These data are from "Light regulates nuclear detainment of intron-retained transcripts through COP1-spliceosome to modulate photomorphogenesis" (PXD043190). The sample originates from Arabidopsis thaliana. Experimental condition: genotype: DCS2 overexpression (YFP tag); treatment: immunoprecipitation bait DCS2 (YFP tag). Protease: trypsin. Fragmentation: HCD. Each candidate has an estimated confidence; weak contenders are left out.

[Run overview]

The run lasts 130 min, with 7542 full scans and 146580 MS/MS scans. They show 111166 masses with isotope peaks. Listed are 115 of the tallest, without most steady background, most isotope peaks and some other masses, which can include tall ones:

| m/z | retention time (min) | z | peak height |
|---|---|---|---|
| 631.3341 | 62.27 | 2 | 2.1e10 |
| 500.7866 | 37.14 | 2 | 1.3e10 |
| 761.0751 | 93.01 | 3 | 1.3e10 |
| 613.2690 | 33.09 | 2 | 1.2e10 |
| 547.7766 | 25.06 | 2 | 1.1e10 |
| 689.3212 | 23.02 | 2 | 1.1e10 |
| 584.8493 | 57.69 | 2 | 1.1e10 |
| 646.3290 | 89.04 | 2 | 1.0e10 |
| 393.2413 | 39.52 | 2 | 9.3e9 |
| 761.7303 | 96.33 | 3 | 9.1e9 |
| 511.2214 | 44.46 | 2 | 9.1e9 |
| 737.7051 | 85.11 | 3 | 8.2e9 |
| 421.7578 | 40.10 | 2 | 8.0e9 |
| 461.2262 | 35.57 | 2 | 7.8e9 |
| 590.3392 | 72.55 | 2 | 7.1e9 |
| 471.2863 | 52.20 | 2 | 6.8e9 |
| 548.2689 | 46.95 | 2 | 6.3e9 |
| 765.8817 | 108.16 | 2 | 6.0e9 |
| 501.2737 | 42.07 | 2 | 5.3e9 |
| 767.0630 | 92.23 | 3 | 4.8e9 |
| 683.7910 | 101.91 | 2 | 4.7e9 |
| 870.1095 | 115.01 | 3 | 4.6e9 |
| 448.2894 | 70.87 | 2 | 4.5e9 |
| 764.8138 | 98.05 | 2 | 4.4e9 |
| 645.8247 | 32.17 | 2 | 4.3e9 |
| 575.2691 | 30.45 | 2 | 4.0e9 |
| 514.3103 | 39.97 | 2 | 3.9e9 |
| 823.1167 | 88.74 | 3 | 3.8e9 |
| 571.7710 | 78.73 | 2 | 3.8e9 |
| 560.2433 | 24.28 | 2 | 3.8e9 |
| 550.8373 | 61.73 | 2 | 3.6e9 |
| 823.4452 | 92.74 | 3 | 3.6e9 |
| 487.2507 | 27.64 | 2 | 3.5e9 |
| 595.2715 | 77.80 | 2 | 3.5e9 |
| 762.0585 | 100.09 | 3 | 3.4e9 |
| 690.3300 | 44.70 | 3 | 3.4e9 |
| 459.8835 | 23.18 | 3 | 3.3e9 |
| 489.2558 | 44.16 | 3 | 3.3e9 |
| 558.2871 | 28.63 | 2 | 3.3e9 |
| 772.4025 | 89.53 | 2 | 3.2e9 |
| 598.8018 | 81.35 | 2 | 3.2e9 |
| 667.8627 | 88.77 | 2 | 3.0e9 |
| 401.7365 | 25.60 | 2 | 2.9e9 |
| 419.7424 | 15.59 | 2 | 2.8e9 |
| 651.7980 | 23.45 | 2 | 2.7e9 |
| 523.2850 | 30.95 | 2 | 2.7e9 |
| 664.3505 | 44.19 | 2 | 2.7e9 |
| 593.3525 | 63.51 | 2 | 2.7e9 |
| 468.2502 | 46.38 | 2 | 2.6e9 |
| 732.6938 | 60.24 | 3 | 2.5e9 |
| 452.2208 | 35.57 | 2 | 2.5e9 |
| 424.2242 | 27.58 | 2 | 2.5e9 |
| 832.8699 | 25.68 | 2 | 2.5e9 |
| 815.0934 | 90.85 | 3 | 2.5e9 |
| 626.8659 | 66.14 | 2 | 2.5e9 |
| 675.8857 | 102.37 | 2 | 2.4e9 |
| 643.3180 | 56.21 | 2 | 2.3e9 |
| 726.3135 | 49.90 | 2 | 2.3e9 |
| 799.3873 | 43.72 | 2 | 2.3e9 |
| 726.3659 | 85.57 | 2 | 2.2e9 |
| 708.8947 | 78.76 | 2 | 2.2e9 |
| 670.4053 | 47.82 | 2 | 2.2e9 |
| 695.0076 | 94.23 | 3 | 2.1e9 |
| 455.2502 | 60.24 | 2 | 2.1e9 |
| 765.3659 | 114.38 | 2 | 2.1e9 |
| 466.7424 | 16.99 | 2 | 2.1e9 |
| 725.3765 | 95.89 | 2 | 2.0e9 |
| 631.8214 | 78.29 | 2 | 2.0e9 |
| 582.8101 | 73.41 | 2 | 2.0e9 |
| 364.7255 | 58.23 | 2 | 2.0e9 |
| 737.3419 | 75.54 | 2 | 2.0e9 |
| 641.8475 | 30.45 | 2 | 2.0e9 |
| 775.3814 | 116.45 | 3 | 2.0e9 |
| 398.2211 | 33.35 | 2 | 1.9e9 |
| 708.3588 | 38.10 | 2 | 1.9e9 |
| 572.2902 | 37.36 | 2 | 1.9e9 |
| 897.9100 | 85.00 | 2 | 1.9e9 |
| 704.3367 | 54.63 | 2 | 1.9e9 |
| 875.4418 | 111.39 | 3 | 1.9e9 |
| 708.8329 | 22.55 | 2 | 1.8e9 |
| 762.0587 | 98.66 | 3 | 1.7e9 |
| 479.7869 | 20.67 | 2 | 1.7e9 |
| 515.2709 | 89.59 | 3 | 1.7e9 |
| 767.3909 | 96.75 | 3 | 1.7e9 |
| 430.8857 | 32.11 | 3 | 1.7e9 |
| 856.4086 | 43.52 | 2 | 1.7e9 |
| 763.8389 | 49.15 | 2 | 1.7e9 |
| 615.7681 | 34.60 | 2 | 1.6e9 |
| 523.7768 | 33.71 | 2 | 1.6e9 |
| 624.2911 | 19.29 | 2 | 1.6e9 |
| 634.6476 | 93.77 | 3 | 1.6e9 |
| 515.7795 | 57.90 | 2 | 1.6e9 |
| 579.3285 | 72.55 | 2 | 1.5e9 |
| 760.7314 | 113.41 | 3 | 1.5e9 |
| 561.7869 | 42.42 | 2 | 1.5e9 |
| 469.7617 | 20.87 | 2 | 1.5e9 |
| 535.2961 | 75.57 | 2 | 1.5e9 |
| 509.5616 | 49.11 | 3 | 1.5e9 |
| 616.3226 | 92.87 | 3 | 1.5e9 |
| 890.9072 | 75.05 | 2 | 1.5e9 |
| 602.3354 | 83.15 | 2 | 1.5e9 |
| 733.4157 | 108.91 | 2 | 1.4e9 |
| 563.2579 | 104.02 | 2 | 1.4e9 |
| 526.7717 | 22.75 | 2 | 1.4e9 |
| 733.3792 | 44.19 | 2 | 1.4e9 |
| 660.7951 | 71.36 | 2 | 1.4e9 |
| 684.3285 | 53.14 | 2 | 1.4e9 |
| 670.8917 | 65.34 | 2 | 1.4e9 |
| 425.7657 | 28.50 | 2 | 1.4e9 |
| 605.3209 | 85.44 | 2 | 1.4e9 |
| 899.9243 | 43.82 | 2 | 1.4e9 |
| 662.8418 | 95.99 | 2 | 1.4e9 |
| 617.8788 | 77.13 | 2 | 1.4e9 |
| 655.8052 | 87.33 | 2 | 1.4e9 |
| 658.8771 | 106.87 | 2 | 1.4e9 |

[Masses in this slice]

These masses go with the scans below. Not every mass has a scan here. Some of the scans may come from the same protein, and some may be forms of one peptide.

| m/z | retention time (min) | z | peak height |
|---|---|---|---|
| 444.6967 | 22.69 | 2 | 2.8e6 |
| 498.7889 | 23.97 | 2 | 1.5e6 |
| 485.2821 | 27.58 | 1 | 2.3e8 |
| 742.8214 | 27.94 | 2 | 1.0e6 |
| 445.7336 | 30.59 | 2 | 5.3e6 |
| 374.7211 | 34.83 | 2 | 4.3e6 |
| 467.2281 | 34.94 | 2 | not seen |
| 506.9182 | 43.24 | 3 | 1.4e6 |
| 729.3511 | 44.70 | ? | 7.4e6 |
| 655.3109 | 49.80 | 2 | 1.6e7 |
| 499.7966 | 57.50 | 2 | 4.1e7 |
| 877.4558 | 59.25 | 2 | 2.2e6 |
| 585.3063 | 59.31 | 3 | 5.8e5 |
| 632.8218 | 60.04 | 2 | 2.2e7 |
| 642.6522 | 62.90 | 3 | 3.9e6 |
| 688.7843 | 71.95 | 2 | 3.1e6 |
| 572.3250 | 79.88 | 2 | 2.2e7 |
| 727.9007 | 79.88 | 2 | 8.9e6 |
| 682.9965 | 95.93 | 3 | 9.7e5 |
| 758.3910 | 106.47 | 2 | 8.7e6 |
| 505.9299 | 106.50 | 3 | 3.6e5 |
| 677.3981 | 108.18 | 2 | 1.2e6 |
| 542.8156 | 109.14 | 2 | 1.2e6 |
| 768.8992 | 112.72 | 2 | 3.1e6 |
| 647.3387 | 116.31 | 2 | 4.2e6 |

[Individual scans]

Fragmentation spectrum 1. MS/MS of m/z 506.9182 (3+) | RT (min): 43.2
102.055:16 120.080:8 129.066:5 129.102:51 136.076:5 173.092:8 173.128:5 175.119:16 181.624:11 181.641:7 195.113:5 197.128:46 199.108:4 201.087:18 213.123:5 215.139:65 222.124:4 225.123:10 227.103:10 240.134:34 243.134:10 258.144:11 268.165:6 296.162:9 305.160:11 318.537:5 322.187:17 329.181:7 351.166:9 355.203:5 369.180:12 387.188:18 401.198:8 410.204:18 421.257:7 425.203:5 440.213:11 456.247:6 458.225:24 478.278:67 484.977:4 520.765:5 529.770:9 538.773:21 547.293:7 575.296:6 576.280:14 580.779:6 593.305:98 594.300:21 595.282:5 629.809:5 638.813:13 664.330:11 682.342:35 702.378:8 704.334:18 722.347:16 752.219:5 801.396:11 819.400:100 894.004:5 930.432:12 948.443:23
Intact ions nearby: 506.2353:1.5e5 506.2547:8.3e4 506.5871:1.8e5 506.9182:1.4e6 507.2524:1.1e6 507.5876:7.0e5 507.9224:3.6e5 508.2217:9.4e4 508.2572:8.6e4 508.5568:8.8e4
Candidate sequences:
- ELAEKEPEN[Deamidated]GVFR, very strong
Source protein: Putative DUF21 domain-containing protein At3g13070, chloroplastic (CBSDUFCH1, Q9LK65) (or a close relative)
Explained peaks:
a1: 102.055
F immonium: 120.080
internal AE-CO: 173.092
y1: 175.119
internal EP-CO: 199.108
internal AE: 201.087
a2: 215.139
b2-H2O: 225.123
internal EP: 227.103
internal EK-H2O: 240.134
b2: 243.134
internal EK: 258.144
b3-H2O: 296.162
y2-NH3: 305.160
y2: 322.187
internal AEK: 329.181
internal EKE-H2O: 369.180
internal EKE: 387.188
y7-H2O^2+: 401.198
y7^2+: 410.204
y3: 421.257
b4-H2O: 425.203
internal AEKE: 458.225
y4: 478.278
y9-H2O^2+: 529.770
y9^2+: 538.773
y5-NH3: 576.280
y5: 593.305
y11-H2O^2+: 629.809
y11^2+: 638.813
b6-H2O: 682.342
y6-H2O: 704.334
y6: 722.347
y7-H2O: 801.396
y7: 819.400
y8-H2O: 930.432
y8: 948.443

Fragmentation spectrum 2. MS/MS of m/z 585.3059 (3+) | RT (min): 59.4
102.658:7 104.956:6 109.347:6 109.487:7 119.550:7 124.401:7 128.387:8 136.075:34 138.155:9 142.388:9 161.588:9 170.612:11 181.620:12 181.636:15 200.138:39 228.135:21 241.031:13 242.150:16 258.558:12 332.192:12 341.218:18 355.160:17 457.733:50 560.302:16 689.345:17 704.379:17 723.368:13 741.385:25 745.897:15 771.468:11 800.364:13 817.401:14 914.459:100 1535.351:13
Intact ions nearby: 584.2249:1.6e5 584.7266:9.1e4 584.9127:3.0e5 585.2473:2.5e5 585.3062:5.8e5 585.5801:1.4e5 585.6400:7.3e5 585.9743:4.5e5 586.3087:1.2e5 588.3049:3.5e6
Candidate sequences:
- NLIQGNTVPQEVEQGK, very strong
Source protein: Transmembrane 9 superfamily member 7 (TMN7, Q9LIC2)
Explained peaks:
a2: 200.138
b2: 228.135
internal IQ: 242.150
y3: 332.192
b3: 341.218
internal PQE: 355.160
y8^2+: 457.733
y5: 560.302
y6: 689.345
b7-H2O: 723.368
b7: 741.385
y7-NH3: 800.364
y7: 817.401
y8: 914.459

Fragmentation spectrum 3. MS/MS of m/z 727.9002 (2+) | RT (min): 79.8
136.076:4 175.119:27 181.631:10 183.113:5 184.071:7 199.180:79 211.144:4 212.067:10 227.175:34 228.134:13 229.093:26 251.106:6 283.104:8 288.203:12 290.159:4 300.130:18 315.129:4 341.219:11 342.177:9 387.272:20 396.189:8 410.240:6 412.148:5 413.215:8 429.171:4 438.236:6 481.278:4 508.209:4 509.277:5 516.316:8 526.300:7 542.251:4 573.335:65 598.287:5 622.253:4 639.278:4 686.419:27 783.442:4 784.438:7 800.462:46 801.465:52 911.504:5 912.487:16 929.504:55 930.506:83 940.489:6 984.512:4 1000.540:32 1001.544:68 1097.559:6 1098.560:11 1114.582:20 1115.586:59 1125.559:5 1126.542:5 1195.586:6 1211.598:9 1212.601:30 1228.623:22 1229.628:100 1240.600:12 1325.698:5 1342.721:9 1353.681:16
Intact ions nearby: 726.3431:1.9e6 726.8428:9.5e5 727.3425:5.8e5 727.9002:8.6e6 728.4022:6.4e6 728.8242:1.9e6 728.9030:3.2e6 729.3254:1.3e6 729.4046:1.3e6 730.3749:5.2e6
Candidate sequences:
- ILNNAENLGEVLR, very strong
Source protein: Transmembrane 9 superfamily member 7 (TMN7, Q9LIC2)
Explained peaks:
y1: 175.119
a2: 199.180
b2: 227.175
internal LN: 228.134
internal NN: 229.093
y2: 288.203
internal NNA: 300.130
internal NAE: 315.129
b3: 341.219
internal LNN: 342.177
y3: 387.272
internal LNNA: 413.215
internal NNAE: 429.171
b4-NH3: 438.236
b5-NH3: 509.277
y4: 516.316
b5: 526.300
y5: 573.335
y6: 686.419
y7-NH3: 783.442
y7: 800.462
y8-H2O: 911.504
y8-NH3: 912.487
y8: 929.504
y9: 1000.540
y10-NH3: 1097.559
y10: 1114.582
y11-NH3: 1211.598
y11: 1228.623

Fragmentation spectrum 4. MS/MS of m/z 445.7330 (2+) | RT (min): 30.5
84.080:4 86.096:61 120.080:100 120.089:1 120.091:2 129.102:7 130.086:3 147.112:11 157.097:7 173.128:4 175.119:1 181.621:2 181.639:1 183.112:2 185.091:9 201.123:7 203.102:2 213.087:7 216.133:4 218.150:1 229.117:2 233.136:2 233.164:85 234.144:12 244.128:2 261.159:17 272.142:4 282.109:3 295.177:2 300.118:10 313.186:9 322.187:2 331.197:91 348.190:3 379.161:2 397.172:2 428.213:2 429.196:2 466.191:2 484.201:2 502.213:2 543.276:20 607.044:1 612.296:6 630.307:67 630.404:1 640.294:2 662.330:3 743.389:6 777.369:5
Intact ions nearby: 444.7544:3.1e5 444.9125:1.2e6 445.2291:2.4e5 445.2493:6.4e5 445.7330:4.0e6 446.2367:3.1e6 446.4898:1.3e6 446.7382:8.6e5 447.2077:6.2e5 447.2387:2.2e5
Candidate sequences:
- FISPDPSK, very strong
Source protein: Thioredoxin-like protein CITRX, chloroplastic (CITRX, Q9M7X9)
Explained peaks:
K-NH3 immonium: 84.080
L/I immonium: 86.096
F immonium: 120.080
y1-H2O: 129.102
y1-NH3: 130.086
y1: 147.112
internal SP-CO: 157.097
internal IS-CO: 173.128
internal IS-H2O: 183.112
internal SP: 185.091
internal IS: 201.123
internal PD: 213.087
y2-H2O: 216.133
a2: 233.164
y2: 234.144
b2: 261.159
y5^2+: 272.142
internal SPD-H2O: 282.109
internal SPD: 300.118
y3-H2O: 313.186
y3: 331.197
b3: 348.190
internal SPDP: 397.172
y4-H2O: 428.213
y4-NH3: 429.196
y5: 543.276
y6-H2O: 612.296
y6: 630.307
y7: 743.389

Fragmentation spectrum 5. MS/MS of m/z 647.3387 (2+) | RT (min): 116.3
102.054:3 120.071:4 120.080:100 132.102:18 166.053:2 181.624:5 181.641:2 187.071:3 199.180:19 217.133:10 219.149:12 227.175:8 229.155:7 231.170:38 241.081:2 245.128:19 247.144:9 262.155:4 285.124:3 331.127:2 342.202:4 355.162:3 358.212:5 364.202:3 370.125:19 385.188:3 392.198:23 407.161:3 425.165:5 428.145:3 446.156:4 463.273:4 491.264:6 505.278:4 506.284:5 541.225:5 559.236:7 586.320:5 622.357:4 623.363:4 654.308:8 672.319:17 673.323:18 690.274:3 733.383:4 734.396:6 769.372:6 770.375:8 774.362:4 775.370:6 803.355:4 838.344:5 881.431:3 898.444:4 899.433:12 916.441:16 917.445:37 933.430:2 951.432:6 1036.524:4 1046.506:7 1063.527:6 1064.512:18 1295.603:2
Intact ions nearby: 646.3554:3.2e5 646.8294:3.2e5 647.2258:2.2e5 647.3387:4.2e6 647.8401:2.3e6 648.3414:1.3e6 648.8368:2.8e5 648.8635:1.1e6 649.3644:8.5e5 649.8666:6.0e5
Candidate sequences:
- LLDGSGEPFFVL, very strong
Source protein: Mannose-1-phosphate guanylyltransferase 1 (CYT1, O22287)
Explained peaks:
E immonium: 102.054
F immonium: 120.080
y1: 132.102
internal GE: 187.071
a2: 199.180
internal PF-CO: 217.133
internal FV-CO: 219.149
b2: 227.175
y2: 231.170
internal PF: 245.128
internal FV: 247.144
internal GSGE: 331.127
b3: 342.202
internal PFF: 392.198
internal PFFV: 491.264
y5: 622.357
b7-H2O: 654.308
b7: 672.319
b8: 769.372
b9: 916.441

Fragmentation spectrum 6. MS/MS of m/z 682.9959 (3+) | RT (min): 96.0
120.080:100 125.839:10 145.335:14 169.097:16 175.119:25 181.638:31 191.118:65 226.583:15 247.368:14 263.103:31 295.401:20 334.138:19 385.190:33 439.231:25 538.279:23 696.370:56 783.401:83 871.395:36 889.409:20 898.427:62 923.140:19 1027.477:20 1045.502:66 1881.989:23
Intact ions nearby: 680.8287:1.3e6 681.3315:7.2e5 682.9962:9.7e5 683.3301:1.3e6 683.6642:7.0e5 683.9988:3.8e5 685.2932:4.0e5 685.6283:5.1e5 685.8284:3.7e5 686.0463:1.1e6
Candidate sequences:
- AFDPATGAGTIFDSGTVYTR, strong
Source protein: Peptidase A1 domain-containing protein (At3g54400, A0A384KZH7)
Explained peaks:
F immonium: 120.080
internal PA: 169.097
y1: 175.119
a2: 191.118
internal FD: 263.103
b3: 334.138
y3: 439.231
y6: 696.370
y7: 783.401
b10-H2O: 871.395
b10: 889.409
y8: 898.427
y9-H2O: 1027.477
y9: 1045.502

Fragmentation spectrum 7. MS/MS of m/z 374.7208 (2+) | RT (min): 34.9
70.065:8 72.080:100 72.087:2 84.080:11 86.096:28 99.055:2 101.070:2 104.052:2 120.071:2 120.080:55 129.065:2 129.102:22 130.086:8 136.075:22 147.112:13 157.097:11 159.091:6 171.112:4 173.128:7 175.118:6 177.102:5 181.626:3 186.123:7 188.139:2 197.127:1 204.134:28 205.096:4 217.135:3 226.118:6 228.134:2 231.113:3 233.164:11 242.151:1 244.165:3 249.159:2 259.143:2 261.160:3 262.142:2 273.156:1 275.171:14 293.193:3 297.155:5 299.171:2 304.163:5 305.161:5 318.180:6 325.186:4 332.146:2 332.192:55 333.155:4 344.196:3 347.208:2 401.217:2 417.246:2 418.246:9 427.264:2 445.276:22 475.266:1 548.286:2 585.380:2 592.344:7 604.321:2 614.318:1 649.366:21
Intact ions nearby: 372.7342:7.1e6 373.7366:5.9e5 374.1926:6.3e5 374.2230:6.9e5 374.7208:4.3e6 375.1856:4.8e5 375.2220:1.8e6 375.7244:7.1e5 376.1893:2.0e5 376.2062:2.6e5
Candidate sequences:
- VGFIGAGK, very strong
Source protein: Pyrroline-5-carboxylate reductase (PROC1, P54904)
Explained peaks:
V immonium: 72.080
K-NH3 immonium: 84.080
L/I immonium: 86.096
internal GA-CO: 101.070
F immonium: 120.080
internal GA: 129.065
a2: 129.102
y1-NH3: 130.086
y1: 147.112
b2: 157.097
internal IG: 171.112
internal GF-CO: 177.102
y2-H2O: 186.123
y2: 204.134
internal GF: 205.096
internal FI-CO: 233.164
internal IGA: 242.151
internal FI: 261.160
y3: 275.171
internal IGAG: 299.171
b3: 304.163
internal GFI: 318.180
y7^2+: 325.186
y4: 332.192
b4: 417.246
y5: 445.276
y6: 592.344
y7: 649.366

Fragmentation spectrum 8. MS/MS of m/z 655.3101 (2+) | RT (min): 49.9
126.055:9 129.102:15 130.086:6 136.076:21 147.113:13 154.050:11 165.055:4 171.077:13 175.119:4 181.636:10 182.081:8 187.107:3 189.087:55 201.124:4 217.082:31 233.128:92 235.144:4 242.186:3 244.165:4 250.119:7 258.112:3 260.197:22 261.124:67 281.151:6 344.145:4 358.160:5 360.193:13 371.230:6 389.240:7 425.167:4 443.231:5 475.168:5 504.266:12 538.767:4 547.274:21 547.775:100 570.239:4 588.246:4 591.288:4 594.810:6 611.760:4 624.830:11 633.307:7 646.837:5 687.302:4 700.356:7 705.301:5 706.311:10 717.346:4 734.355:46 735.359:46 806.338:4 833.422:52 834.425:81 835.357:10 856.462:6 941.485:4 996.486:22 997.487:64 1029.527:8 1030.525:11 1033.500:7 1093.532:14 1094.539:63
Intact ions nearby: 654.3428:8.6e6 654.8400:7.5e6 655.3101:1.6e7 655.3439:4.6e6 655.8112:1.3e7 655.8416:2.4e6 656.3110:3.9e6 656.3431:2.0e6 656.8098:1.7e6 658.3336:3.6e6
Candidate sequences:
- SEPYVTEDELK, very strong
Source protein: Putative DUF21 domain-containing protein At3g13070, chloroplastic (CBSDUFCH1, Q9LK65) (or a close relative)
Explained peaks:
y1-H2O: 129.102
y1-NH3: 130.086
Y immonium: 136.076
y1: 147.113
a2: 189.087
b2: 217.082
y2-H2O: 242.186
y2: 260.197
internal DEL: 358.160
internal PYV: 360.193
y3-H2O: 371.230
y3: 389.240
internal TEDE: 475.168
y4: 504.266
y9-NH3^2+: 538.767
y9^2+: 547.274
y5: 633.307
y6: 734.355
y7: 833.422
y8: 996.486
y9: 1093.532

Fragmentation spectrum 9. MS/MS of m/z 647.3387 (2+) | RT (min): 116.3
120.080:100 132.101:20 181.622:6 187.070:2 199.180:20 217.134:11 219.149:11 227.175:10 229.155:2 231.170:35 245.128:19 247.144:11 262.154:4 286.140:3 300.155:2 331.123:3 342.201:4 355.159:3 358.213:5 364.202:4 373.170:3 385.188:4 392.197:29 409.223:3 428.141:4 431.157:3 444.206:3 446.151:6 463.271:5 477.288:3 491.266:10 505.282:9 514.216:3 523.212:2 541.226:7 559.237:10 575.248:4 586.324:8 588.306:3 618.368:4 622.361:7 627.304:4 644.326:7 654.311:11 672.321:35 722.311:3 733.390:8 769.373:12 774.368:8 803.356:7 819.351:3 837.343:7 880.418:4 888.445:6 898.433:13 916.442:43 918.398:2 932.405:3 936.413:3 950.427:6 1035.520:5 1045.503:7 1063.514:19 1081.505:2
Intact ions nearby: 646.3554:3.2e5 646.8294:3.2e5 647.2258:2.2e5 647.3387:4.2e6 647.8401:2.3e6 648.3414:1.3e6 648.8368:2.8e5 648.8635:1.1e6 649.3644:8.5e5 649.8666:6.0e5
The same precursor as scan 5 and at about the same time. The peaks in common include scan 5's b2, b3, b7, b8, b9, y1, y2 and y5.
Candidate sequences:
- LLDGSGEPFFVL, very strong
Source protein: Mannose-1-phosphate guanylyltransferase 1 (CYT1, O22287)
Explained peaks:
F immonium: 120.080
y1: 132.101
internal GE: 187.070
a2: 199.180
internal PF-CO: 217.134
internal FV-CO: 219.149
b2: 227.175
y2: 231.170
internal PF: 245.128
internal FV: 247.144
internal LDG: 286.140
internal GSGE: 331.123
b3: 342.201
internal LDGS: 373.170
internal PFF: 392.197
internal PFFV: 491.266
y5: 622.361
a7: 644.326
b7-H2O: 654.311
b7: 672.321
y6-H2O: 733.390
b8: 769.373
a9: 888.445
b9-H2O: 898.433
b9: 916.442
a10: 1035.520
b10-H2O: 1045.503
b10: 1063.514

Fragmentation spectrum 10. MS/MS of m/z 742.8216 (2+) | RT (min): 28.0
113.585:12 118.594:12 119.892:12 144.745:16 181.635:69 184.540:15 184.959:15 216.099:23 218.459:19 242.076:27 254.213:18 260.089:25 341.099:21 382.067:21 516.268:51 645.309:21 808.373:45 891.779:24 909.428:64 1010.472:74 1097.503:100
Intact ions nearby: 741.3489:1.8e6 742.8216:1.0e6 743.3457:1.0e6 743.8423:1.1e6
Candidate sequences:
- DGSQSTTYEHGFR, very strong
Source protein: Transmembrane 9 superfamily member 7 (TMN7, Q9LIC2)
Explained peaks:
internal SQ: 216.099
b3-H2O: 242.076
b3: 260.089
y4: 516.268
y5: 645.309
y6: 808.373
y7: 909.428
y8: 1010.472
y9: 1097.503

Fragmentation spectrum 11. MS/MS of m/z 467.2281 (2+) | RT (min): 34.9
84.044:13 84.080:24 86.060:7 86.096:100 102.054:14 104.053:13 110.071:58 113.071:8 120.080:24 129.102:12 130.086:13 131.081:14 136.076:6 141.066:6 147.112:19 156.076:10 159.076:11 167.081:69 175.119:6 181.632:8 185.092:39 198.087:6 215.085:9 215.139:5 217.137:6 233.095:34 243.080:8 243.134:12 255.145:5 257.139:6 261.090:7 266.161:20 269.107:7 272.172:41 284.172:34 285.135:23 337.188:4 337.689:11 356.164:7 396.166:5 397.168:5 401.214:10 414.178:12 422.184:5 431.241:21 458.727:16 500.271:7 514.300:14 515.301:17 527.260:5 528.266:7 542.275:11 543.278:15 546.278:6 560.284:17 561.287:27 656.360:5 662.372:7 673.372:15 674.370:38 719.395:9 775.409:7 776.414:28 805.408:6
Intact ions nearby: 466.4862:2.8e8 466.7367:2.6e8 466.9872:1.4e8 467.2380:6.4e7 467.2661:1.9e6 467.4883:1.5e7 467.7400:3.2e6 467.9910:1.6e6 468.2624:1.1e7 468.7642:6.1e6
Candidate sequences:
- EMLEFHK, strong
Source protein: Mannose-1-phosphate guanylyltransferase 1 (CYT1, O22287) (or a close relative)
Explained peaks:
E-H2O immonium: 84.044
K-NH3 immonium: 84.080
L/I immonium: 86.096
a1: 102.054
M immonium: 104.053
H immonium: 110.071
F immonium: 120.080
y1-H2O: 129.102
y1-NH3: 130.086
y1: 147.112
a2: 233.095
b2-H2O: 243.080
b2: 261.090
y2-H2O: 266.161
y2: 284.172
y5^2+: 337.188
b3-H2O: 356.164
internal EFH-H2O: 396.166
internal EFH: 414.178
y3: 431.241
internal LEFH: 527.260
y4-H2O: 542.275
y4: 560.284
y5: 673.372

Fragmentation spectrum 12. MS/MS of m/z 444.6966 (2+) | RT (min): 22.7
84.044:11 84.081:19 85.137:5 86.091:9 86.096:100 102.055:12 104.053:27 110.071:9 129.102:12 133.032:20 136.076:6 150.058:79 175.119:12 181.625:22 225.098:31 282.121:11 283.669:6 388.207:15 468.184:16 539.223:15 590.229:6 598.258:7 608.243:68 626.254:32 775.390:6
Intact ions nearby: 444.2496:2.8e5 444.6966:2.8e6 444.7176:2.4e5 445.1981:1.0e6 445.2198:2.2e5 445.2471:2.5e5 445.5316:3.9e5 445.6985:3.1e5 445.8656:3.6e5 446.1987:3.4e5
Candidate sequences:
- SHGGEASIM, very strong
Source protein: Mannose-1-phosphate guanylyltransferase 1 (CYT1, O22287)
Explained peaks:
E-H2O immonium: 84.044
L/I immonium: 86.096
E immonium: 102.055
M immonium: 104.053
H immonium: 110.071
y1: 150.058
b2: 225.098
b3: 282.121
b5: 468.184
b6: 539.223
a7: 598.258
b7-H2O: 608.243
b7: 626.254

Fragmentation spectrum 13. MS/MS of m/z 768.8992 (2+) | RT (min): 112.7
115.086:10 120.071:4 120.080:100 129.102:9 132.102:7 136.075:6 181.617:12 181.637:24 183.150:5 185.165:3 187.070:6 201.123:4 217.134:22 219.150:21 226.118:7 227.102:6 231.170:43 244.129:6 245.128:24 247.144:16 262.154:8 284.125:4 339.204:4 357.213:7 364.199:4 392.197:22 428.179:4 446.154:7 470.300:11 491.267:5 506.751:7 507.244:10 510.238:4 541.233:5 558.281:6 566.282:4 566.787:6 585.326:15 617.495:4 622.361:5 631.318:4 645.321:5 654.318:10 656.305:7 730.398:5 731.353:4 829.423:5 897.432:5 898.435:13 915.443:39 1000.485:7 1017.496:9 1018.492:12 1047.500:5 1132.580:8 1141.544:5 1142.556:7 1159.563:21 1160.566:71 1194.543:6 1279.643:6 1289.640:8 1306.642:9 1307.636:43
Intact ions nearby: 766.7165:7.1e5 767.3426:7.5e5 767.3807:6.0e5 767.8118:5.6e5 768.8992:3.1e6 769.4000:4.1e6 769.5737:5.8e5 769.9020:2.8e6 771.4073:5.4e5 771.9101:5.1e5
Relative to scan 5, the neutral mass is about 243.12 Da heavier. The peaks in common include that scan's y1, y2 and y5. Moved by the same mass: that scan's b2 to 470.300 (b4 here), b3 to 585.326 (b5 here), b7 to 915.443 (b9 here), b9 to 1159.563 (b11 here).
Candidate sequences:
- DKLLDGSGEPFFVL, very strong
Source protein: Mannose-1-phosphate guanylyltransferase 1 (CYT1, O22287)
Explained peaks:
F immonium: 120.080
y1: 132.102
b2-H2O: 226.118
b2-NH3: 227.102
y2: 231.170
b2: 244.129
internal GEP: 284.125
b3-H2O: 339.204
b3: 357.213
internal PFF: 392.197
b4: 470.300
internal PFFV: 491.267
b10^2+: 506.751
b5: 585.326
y5: 622.361
b9-H2O: 897.432
b9: 915.443
b11-H2O: 1141.544
b11-H2O 13C: 1142.556
b11: 1159.563
b12: 1306.642

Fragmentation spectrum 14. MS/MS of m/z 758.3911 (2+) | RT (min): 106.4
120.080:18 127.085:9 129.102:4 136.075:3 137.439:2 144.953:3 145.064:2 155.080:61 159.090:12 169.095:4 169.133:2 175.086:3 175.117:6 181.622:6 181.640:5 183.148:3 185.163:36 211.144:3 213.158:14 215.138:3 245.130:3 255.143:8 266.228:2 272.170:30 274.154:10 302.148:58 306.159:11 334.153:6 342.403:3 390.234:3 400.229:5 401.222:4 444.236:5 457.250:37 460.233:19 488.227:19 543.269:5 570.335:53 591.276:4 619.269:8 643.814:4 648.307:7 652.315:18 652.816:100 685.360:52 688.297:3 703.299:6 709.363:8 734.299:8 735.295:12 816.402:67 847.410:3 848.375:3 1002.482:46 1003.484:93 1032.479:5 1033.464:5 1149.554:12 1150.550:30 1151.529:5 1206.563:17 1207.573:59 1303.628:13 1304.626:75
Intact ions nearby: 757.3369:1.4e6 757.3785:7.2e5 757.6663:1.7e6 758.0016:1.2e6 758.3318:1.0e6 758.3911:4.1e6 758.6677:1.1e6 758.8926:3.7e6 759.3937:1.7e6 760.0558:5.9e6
Candidate sequences:
- VLPGFWMDIGQPR, very strong
Source protein: Mannose-1-phosphate guanylyltransferase 1 (CYT1, O22287)
Explained peaks:
F immonium: 120.080
W immonium: 159.090
y1: 175.117
a2: 185.163
b2: 213.158
y2-NH3: 255.143
y2: 272.170
internal PGF: 302.148
y3: 400.229
y4: 457.250
internal PGFW: 488.227
y5: 570.335
internal PGFWM: 619.269
y11^2+: 652.315
y6: 685.360
internal PGFWMD: 734.299
y7: 816.402
y8: 1002.482
y9: 1149.554
y10: 1206.563
y11: 1303.628

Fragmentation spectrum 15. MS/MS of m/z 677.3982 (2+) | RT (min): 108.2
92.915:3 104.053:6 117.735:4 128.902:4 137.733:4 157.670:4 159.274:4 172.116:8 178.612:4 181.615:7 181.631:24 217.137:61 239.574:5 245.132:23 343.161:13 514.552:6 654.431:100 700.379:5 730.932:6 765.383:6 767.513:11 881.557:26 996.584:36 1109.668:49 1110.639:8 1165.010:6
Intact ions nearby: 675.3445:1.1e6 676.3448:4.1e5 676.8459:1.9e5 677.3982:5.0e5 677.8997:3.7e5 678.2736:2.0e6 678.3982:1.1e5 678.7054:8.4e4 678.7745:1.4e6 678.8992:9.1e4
Candidate sequences:
- MILDNLPVAVLR, strong
Source protein: Transmembrane 9 superfamily member 7 (TMN7, Q9LIC2) (or a close relative)
Explained peaks:
M immonium: 104.053
a2: 217.137
b2: 245.132
internal LDN: 343.161
y6: 654.431
y7: 767.513
y8: 881.557
y9: 996.584
y10: 1109.668

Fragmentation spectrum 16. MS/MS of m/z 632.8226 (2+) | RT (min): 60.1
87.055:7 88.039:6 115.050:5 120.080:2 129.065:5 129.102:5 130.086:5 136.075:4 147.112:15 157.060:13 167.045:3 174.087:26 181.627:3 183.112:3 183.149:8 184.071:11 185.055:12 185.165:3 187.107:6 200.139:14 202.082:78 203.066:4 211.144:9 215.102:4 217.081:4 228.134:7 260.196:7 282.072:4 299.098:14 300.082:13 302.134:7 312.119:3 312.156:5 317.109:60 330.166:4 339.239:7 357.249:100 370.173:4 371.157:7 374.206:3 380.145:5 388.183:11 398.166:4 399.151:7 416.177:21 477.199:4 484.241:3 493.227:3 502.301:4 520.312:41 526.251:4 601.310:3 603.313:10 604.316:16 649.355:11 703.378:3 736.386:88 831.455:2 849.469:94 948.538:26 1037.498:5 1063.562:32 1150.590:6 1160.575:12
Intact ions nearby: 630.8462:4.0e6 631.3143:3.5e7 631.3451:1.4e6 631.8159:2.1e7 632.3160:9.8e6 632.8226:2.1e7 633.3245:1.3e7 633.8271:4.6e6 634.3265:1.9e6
Candidate sequences:
- NSDVISEYPLK, very strong
Source protein: Mannose-1-phosphate guanylyltransferase 1 (CYT1, O22287)
Explained peaks:
a1: 87.055
D immonium: 88.039
y1-H2O: 129.102
y1-NH3: 130.086
Y immonium: 136.075
y1: 147.112
a2: 174.087
internal PL-CO: 183.149
b2-H2O: 184.071
b2-NH3: 185.055
internal DV-CO: 187.107
b2: 202.082
internal SD: 203.066
internal PL: 211.144
internal DV: 215.102
internal SE: 217.081
y2: 260.196
b3-H2O: 299.098
b3-NH3: 300.082
internal SDV: 302.134
internal ISE-H2O: 312.156
b3: 317.109
internal ISE: 330.166
y3-H2O: 339.239
y3: 357.249
internal YPL: 374.206
internal SEY: 380.145
a4: 388.183
b4-H2O: 398.166
b4-NH3: 399.151
b4: 416.177
internal SEYP: 477.199
internal ISEY: 493.227
y4-H2O: 502.301
y4: 520.312
y5: 649.355
y6: 736.386
y7-H2O: 831.455
y7: 849.469
y8: 948.538
y9: 1063.562
y10: 1150.590

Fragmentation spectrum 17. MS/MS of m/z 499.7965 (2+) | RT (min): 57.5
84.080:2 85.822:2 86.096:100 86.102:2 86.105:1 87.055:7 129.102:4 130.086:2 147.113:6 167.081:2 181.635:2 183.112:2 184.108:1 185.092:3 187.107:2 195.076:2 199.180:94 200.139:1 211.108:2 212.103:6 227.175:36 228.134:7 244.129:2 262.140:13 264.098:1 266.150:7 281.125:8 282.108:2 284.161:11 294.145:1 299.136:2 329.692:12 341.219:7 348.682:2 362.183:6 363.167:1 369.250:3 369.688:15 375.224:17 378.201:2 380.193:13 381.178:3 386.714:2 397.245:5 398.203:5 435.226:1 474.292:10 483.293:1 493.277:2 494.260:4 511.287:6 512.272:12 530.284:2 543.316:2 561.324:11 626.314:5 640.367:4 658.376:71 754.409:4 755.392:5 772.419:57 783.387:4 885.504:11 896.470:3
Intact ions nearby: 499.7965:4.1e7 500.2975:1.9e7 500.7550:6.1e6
Candidate sequences:
- LLNPSVLDK, very strong
Source protein: Mannose-1-phosphate guanylyltransferase 1 (CYT1, O22287)
Explained peaks:
K-NH3 immonium: 84.080
L/I immonium: 86.096
N immonium: 87.055
y1-H2O: 129.102
y1-NH3: 130.086
y1: 147.113
internal PS-H2O: 167.081
internal NP-CO: 184.108
internal PS: 185.092
internal SV: 187.107
a2: 199.180
internal LN-CO: 200.139
internal NP: 212.103
b2: 227.175
internal LN: 228.134
y2-H2O: 244.129
y2: 262.140
internal PSV-H2O: 266.150
internal NPS-H2O: 281.125
internal PSV: 284.161
internal NPS: 299.136
y6^2+: 329.692
b3: 341.219
y3: 375.224
y7-NH3^2+: 378.201
y7^2+: 386.714
internal PSVL: 397.245
internal NPSV: 398.203
y4: 474.292
internal PSVLD: 512.272
y5-H2O: 543.316
y5: 561.324
y6-H2O: 640.367
y6: 658.376
y7-H2O: 754.409
y7-NH3: 755.392
y7: 772.419
y8: 885.504

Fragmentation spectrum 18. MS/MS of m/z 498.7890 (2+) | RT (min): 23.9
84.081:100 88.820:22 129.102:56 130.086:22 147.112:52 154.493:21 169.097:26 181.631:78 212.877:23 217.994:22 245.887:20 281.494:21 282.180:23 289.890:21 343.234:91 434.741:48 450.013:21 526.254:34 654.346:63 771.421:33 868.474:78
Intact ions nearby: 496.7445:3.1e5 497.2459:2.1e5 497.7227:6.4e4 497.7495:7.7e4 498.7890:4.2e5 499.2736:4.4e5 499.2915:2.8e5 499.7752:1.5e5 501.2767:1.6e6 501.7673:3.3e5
Candidate sequences:
- KPAIEDPVK, strong
Source protein: Transmembrane 9 superfamily member 7 (TMN7, Q9LIC2) (or a close relative)
Explained peaks:
K-NH3 immonium: 84.081
y1-H2O: 129.102
y1-NH3: 130.086
y1: 147.112
internal PA: 169.097
internal PAI: 282.180
y3: 343.234
y8^2+: 434.741
b6: 654.346
y7: 771.421
y8: 868.474

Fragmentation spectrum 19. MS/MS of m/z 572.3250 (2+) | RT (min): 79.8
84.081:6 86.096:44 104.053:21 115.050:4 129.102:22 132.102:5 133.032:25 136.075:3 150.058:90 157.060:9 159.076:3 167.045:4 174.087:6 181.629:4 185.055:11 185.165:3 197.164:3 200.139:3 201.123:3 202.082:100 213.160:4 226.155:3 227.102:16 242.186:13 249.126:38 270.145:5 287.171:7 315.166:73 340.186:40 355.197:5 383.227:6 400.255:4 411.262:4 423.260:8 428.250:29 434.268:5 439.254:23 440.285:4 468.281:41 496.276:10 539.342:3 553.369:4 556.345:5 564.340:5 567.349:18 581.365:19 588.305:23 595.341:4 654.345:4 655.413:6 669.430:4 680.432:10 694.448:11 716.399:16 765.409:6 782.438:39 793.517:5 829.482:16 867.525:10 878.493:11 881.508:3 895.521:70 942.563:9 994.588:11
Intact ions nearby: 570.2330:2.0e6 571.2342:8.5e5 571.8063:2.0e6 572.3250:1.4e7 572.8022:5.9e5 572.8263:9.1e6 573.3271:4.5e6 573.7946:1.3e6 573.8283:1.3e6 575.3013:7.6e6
Candidate sequences:
- SNILKPEIVM, very strong
Source protein: Mannose-1-phosphate guanylyltransferase 1 (CYT1, O22287)
Explained peaks:
K-NH3 immonium: 84.081
L/I immonium: 86.096
M immonium: 104.053
y1: 150.058
a2: 174.087
b2-NH3: 185.055
internal IV-CO: 185.165
b2: 202.082
internal IV: 213.160
internal KP: 226.155
internal PE: 227.102
internal LK: 242.186
y2: 249.126
a3: 287.171
b3: 315.166
internal PEI: 340.186
internal KPE: 355.197
a4: 400.255
b4: 428.250
internal PEIV: 439.254
internal LKPE: 468.281
b5: 556.345
y5: 588.305
y6: 716.399
b7-NH3: 765.409
b7: 782.438
y7: 829.482
a8: 867.525
b8-NH3: 878.493
b8: 895.521
y8: 942.563
b9: 994.588

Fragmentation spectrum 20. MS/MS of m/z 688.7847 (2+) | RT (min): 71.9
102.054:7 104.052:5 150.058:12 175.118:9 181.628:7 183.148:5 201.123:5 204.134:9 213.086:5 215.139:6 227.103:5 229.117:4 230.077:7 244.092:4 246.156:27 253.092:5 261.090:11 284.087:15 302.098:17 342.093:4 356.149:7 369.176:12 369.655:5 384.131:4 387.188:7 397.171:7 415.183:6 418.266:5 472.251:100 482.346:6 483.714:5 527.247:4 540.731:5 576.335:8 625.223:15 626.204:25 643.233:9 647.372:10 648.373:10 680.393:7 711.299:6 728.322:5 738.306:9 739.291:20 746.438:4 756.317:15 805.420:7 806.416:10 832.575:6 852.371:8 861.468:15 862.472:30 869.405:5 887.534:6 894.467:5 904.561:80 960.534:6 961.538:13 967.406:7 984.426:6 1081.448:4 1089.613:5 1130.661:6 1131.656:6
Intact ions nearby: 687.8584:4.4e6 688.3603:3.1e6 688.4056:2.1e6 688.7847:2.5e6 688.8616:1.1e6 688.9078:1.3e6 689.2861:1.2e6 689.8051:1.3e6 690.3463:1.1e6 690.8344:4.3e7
Candidate sequences:
- QMMHDIIDNEM, very strong
Source protein: Thioredoxin-like protein CITRX, chloroplastic (CITRX, Q9M7X9)
Explained peaks:
E immonium: 102.054
M immonium: 104.052
y1: 150.058
y2-H2O: 261.090
b6-H2O^2+: 369.655
internal MHD: 384.131
b8-H2O^2+: 483.714
b9-H2O^2+: 540.731
b5-H2O: 625.223
b5-NH3: 626.204
b5: 643.233
a6: 728.322
b6-H2O: 738.306
b6-NH3: 739.291
b6: 756.317
b7-NH3: 852.371
b7: 869.405
b8-NH3: 967.406
b8: 984.426
b9-NH3: 1081.448

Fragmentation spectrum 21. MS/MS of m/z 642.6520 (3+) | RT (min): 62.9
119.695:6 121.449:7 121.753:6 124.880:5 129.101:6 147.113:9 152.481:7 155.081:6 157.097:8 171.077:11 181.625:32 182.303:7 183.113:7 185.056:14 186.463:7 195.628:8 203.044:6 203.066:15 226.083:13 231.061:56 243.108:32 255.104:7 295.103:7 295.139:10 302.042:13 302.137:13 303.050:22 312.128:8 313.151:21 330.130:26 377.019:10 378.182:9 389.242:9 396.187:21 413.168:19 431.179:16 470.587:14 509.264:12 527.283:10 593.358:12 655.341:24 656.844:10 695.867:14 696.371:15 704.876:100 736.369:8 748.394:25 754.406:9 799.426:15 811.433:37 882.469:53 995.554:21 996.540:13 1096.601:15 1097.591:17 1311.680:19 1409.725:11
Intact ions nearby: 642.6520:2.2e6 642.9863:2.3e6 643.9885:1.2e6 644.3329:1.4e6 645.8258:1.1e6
Candidate sequences:
- DDVTSPGGTTIAGVHELEK, weak
- DDVTSPGGTTIAGVHEIEK, weak
Mass alone cannot separate the I and L versions.
Source protein: Pyrroline-5-carboxylate reductase (PROC1, P54904)
Explained peaks for the leading candidate:
y1-H2O: 129.101
y1: 147.113
internal PG: 155.081
internal GV: 157.097
a2: 203.066
b2: 231.061
a3: 302.137
internal PGGT: 313.151
b3: 330.130
y3: 389.242
b4-H2O: 413.168
b4: 431.179
internal PGGTTI: 527.283
y5: 655.341
y14-H2O^2+: 695.867
y14-H2O^2+ 13C: 696.371
y14^2+: 704.876
y15^2+: 748.394
y6: 754.406
y7: 811.433
y8: 882.469
y9: 995.554
y10: 1096.601

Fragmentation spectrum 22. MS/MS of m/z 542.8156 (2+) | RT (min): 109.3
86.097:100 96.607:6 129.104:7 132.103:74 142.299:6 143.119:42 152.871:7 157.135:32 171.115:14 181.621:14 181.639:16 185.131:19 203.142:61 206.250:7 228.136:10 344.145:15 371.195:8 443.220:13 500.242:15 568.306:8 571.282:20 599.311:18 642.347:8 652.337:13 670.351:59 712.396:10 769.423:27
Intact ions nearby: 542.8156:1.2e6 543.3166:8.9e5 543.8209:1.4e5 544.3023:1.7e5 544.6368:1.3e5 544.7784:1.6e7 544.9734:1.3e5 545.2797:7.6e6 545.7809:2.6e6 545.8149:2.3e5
Candidate sequences:
- AVGVDEVVLAI, very strong
Source protein: Mannose-1-phosphate guanylyltransferase 1 (CYT1, O22287)
Explained peaks:
L/I immonium: 86.097
y1: 132.103
a2: 143.119
b2: 171.115
y2-H2O: 185.131
y2: 203.142
b3: 228.136
internal VGVD: 371.195
internal VDEV: 443.220
b6: 571.282
b7-H2O: 652.337
b7: 670.351
b8: 769.423

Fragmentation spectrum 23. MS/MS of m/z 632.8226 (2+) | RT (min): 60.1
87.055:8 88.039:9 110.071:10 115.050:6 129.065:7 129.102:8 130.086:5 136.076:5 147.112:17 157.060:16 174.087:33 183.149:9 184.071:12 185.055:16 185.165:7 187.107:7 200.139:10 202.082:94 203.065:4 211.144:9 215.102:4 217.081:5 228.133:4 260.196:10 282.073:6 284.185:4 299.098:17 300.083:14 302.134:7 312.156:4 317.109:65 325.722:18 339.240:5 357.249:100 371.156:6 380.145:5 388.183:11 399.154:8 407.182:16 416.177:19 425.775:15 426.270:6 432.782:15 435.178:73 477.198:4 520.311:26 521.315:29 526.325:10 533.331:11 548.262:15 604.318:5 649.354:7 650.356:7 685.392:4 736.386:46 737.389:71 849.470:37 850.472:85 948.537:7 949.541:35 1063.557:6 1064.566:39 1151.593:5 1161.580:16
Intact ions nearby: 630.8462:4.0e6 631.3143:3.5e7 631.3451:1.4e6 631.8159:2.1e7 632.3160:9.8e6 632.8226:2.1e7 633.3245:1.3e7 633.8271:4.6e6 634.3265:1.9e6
The same precursor as scan 16 and at about the same time. Shared peaks include scan 16's y2, y3, y4, y5, y6, y7, y8 and y9.
Candidate sequences:
- NSDVISEYPLK, very strong
Source protein: Mannose-1-phosphate guanylyltransferase 1 (CYT1, O22287)
Explained peaks:
a1: 87.055
D immonium: 88.039
y1-H2O: 129.102
y1-NH3: 130.086
Y immonium: 136.076
y1: 147.112
a2: 174.087
internal PL-CO: 183.149
b2-H2O: 184.071
b2-NH3: 185.055
internal DV-CO: 187.107
b2: 202.082
internal SD: 203.065
internal PL: 211.144
internal DV: 215.102
internal SE: 217.081
y2: 260.196
b3-H2O: 299.098
b3-NH3: 300.083
internal SDV: 302.134
b3: 317.109
y3-H2O: 339.240
y3: 357.249
internal SEY: 380.145
a4: 388.183
b4-NH3: 399.154
b4: 416.177
internal SEYP: 477.198
y4: 520.311
y5: 649.354
y6: 736.386
y7: 849.470
y8: 948.537
y9: 1063.557

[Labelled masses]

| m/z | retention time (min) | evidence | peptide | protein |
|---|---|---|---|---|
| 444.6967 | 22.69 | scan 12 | SHGGEASIM | CYT1 |
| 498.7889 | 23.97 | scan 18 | KPAIEDPVK | TMN7 (or a close relative) |
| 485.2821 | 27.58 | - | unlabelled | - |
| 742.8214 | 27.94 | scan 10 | DGSQSTTYEHGFR | TMN7 |
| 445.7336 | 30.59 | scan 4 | FISPDPSK | CITRX |
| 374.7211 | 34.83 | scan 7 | VGFIGAGK | PROC1 |
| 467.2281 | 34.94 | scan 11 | EMLEFHK | CYT1 (or a close relative) |
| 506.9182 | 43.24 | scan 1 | ELAEKEPEN[Deamidated]GVFR | CBSDUFCH1 (or a close relative) |
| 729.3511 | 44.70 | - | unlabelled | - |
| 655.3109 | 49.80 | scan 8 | SEPYVTEDELK | CBSDUFCH1 (or a close relative) |
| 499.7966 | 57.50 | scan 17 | LLNPSVLDK | CYT1 |
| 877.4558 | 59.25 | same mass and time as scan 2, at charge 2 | NLIQGNTVPQEVEQGK | TMN7 |
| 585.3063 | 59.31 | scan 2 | NLIQGNTVPQEVEQGK | TMN7 |
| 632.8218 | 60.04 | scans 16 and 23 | NSDVISEYPLK | CYT1 |
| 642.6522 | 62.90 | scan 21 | DDVTSPGGTTIAGVHELEK (I or L uncertain) | PROC1 |
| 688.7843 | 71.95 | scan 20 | QMMHDIIDNEM | CITRX |
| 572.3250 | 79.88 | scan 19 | SNILKPEIVM | CYT1 |
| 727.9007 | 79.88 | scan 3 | ILNNAENLGEVLR | TMN7 |
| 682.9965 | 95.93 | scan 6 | AFDPATGAGTIFDSGTVYTR | Peptidase A1 domain-containing protein (A0A384KZH7) |
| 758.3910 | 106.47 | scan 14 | VLPGFWMDIGQPR | CYT1 |
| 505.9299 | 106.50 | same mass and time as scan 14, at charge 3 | VLPGFWMDIGQPR | CYT1 |
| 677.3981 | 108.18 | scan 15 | MILDNLPVAVLR | TMN7 (or a close relative) |
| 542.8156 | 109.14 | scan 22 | AVGVDEVVLAI | CYT1 |
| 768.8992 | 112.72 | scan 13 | DKLLDGSGEPFFVL | CYT1 |
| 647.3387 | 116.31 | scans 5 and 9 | LLDGSGEPFFVL | CYT1 |

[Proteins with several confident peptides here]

- Scans 1 and 8: 2 peptides of Putative DUF21 domain-containing protein At3g13070, chloroplastic (CBSDUFCH1, Q9LK65). These scans cover residues 192-204 and 314-324 of its 661 residues. Each could also come from a close relative.
- Scans 2, 3, 10, 15 and 18: 5 peptides of Transmembrane 9 superfamily member 7 (TMN7, Q9LIC2). These scans cover residues 73-85, 132-143, 147-159, 230-245 and 473-481 of its 641 residues. 2 of the peptides could also come from a close relative.
- Scans 4 and 20: 2 peptides of Thioredoxin-like protein CITRX, chloroplastic (CITRX, Q9M7X9). These scans cover residues 154-161 and 173-183 of its 183 residues.
- Scans 5, 9, 11, 12, 13, 14, 16, 17, 19, 22 and 23: 9 peptides of Mannose-1-phosphate guanylyltransferase 1 (CYT1, O22287). These scans cover residues 43-53, 95-135, 178-186, 212-224 and 352-361 of its 361 residues. 1 of the peptides could also come from a close relative.
- Scans 7 and 21: 2 peptides of Pyrroline-5-carboxylate reductase (PROC1, P54904). These scans cover residues 13-20 and 234-252 of its 276 residues.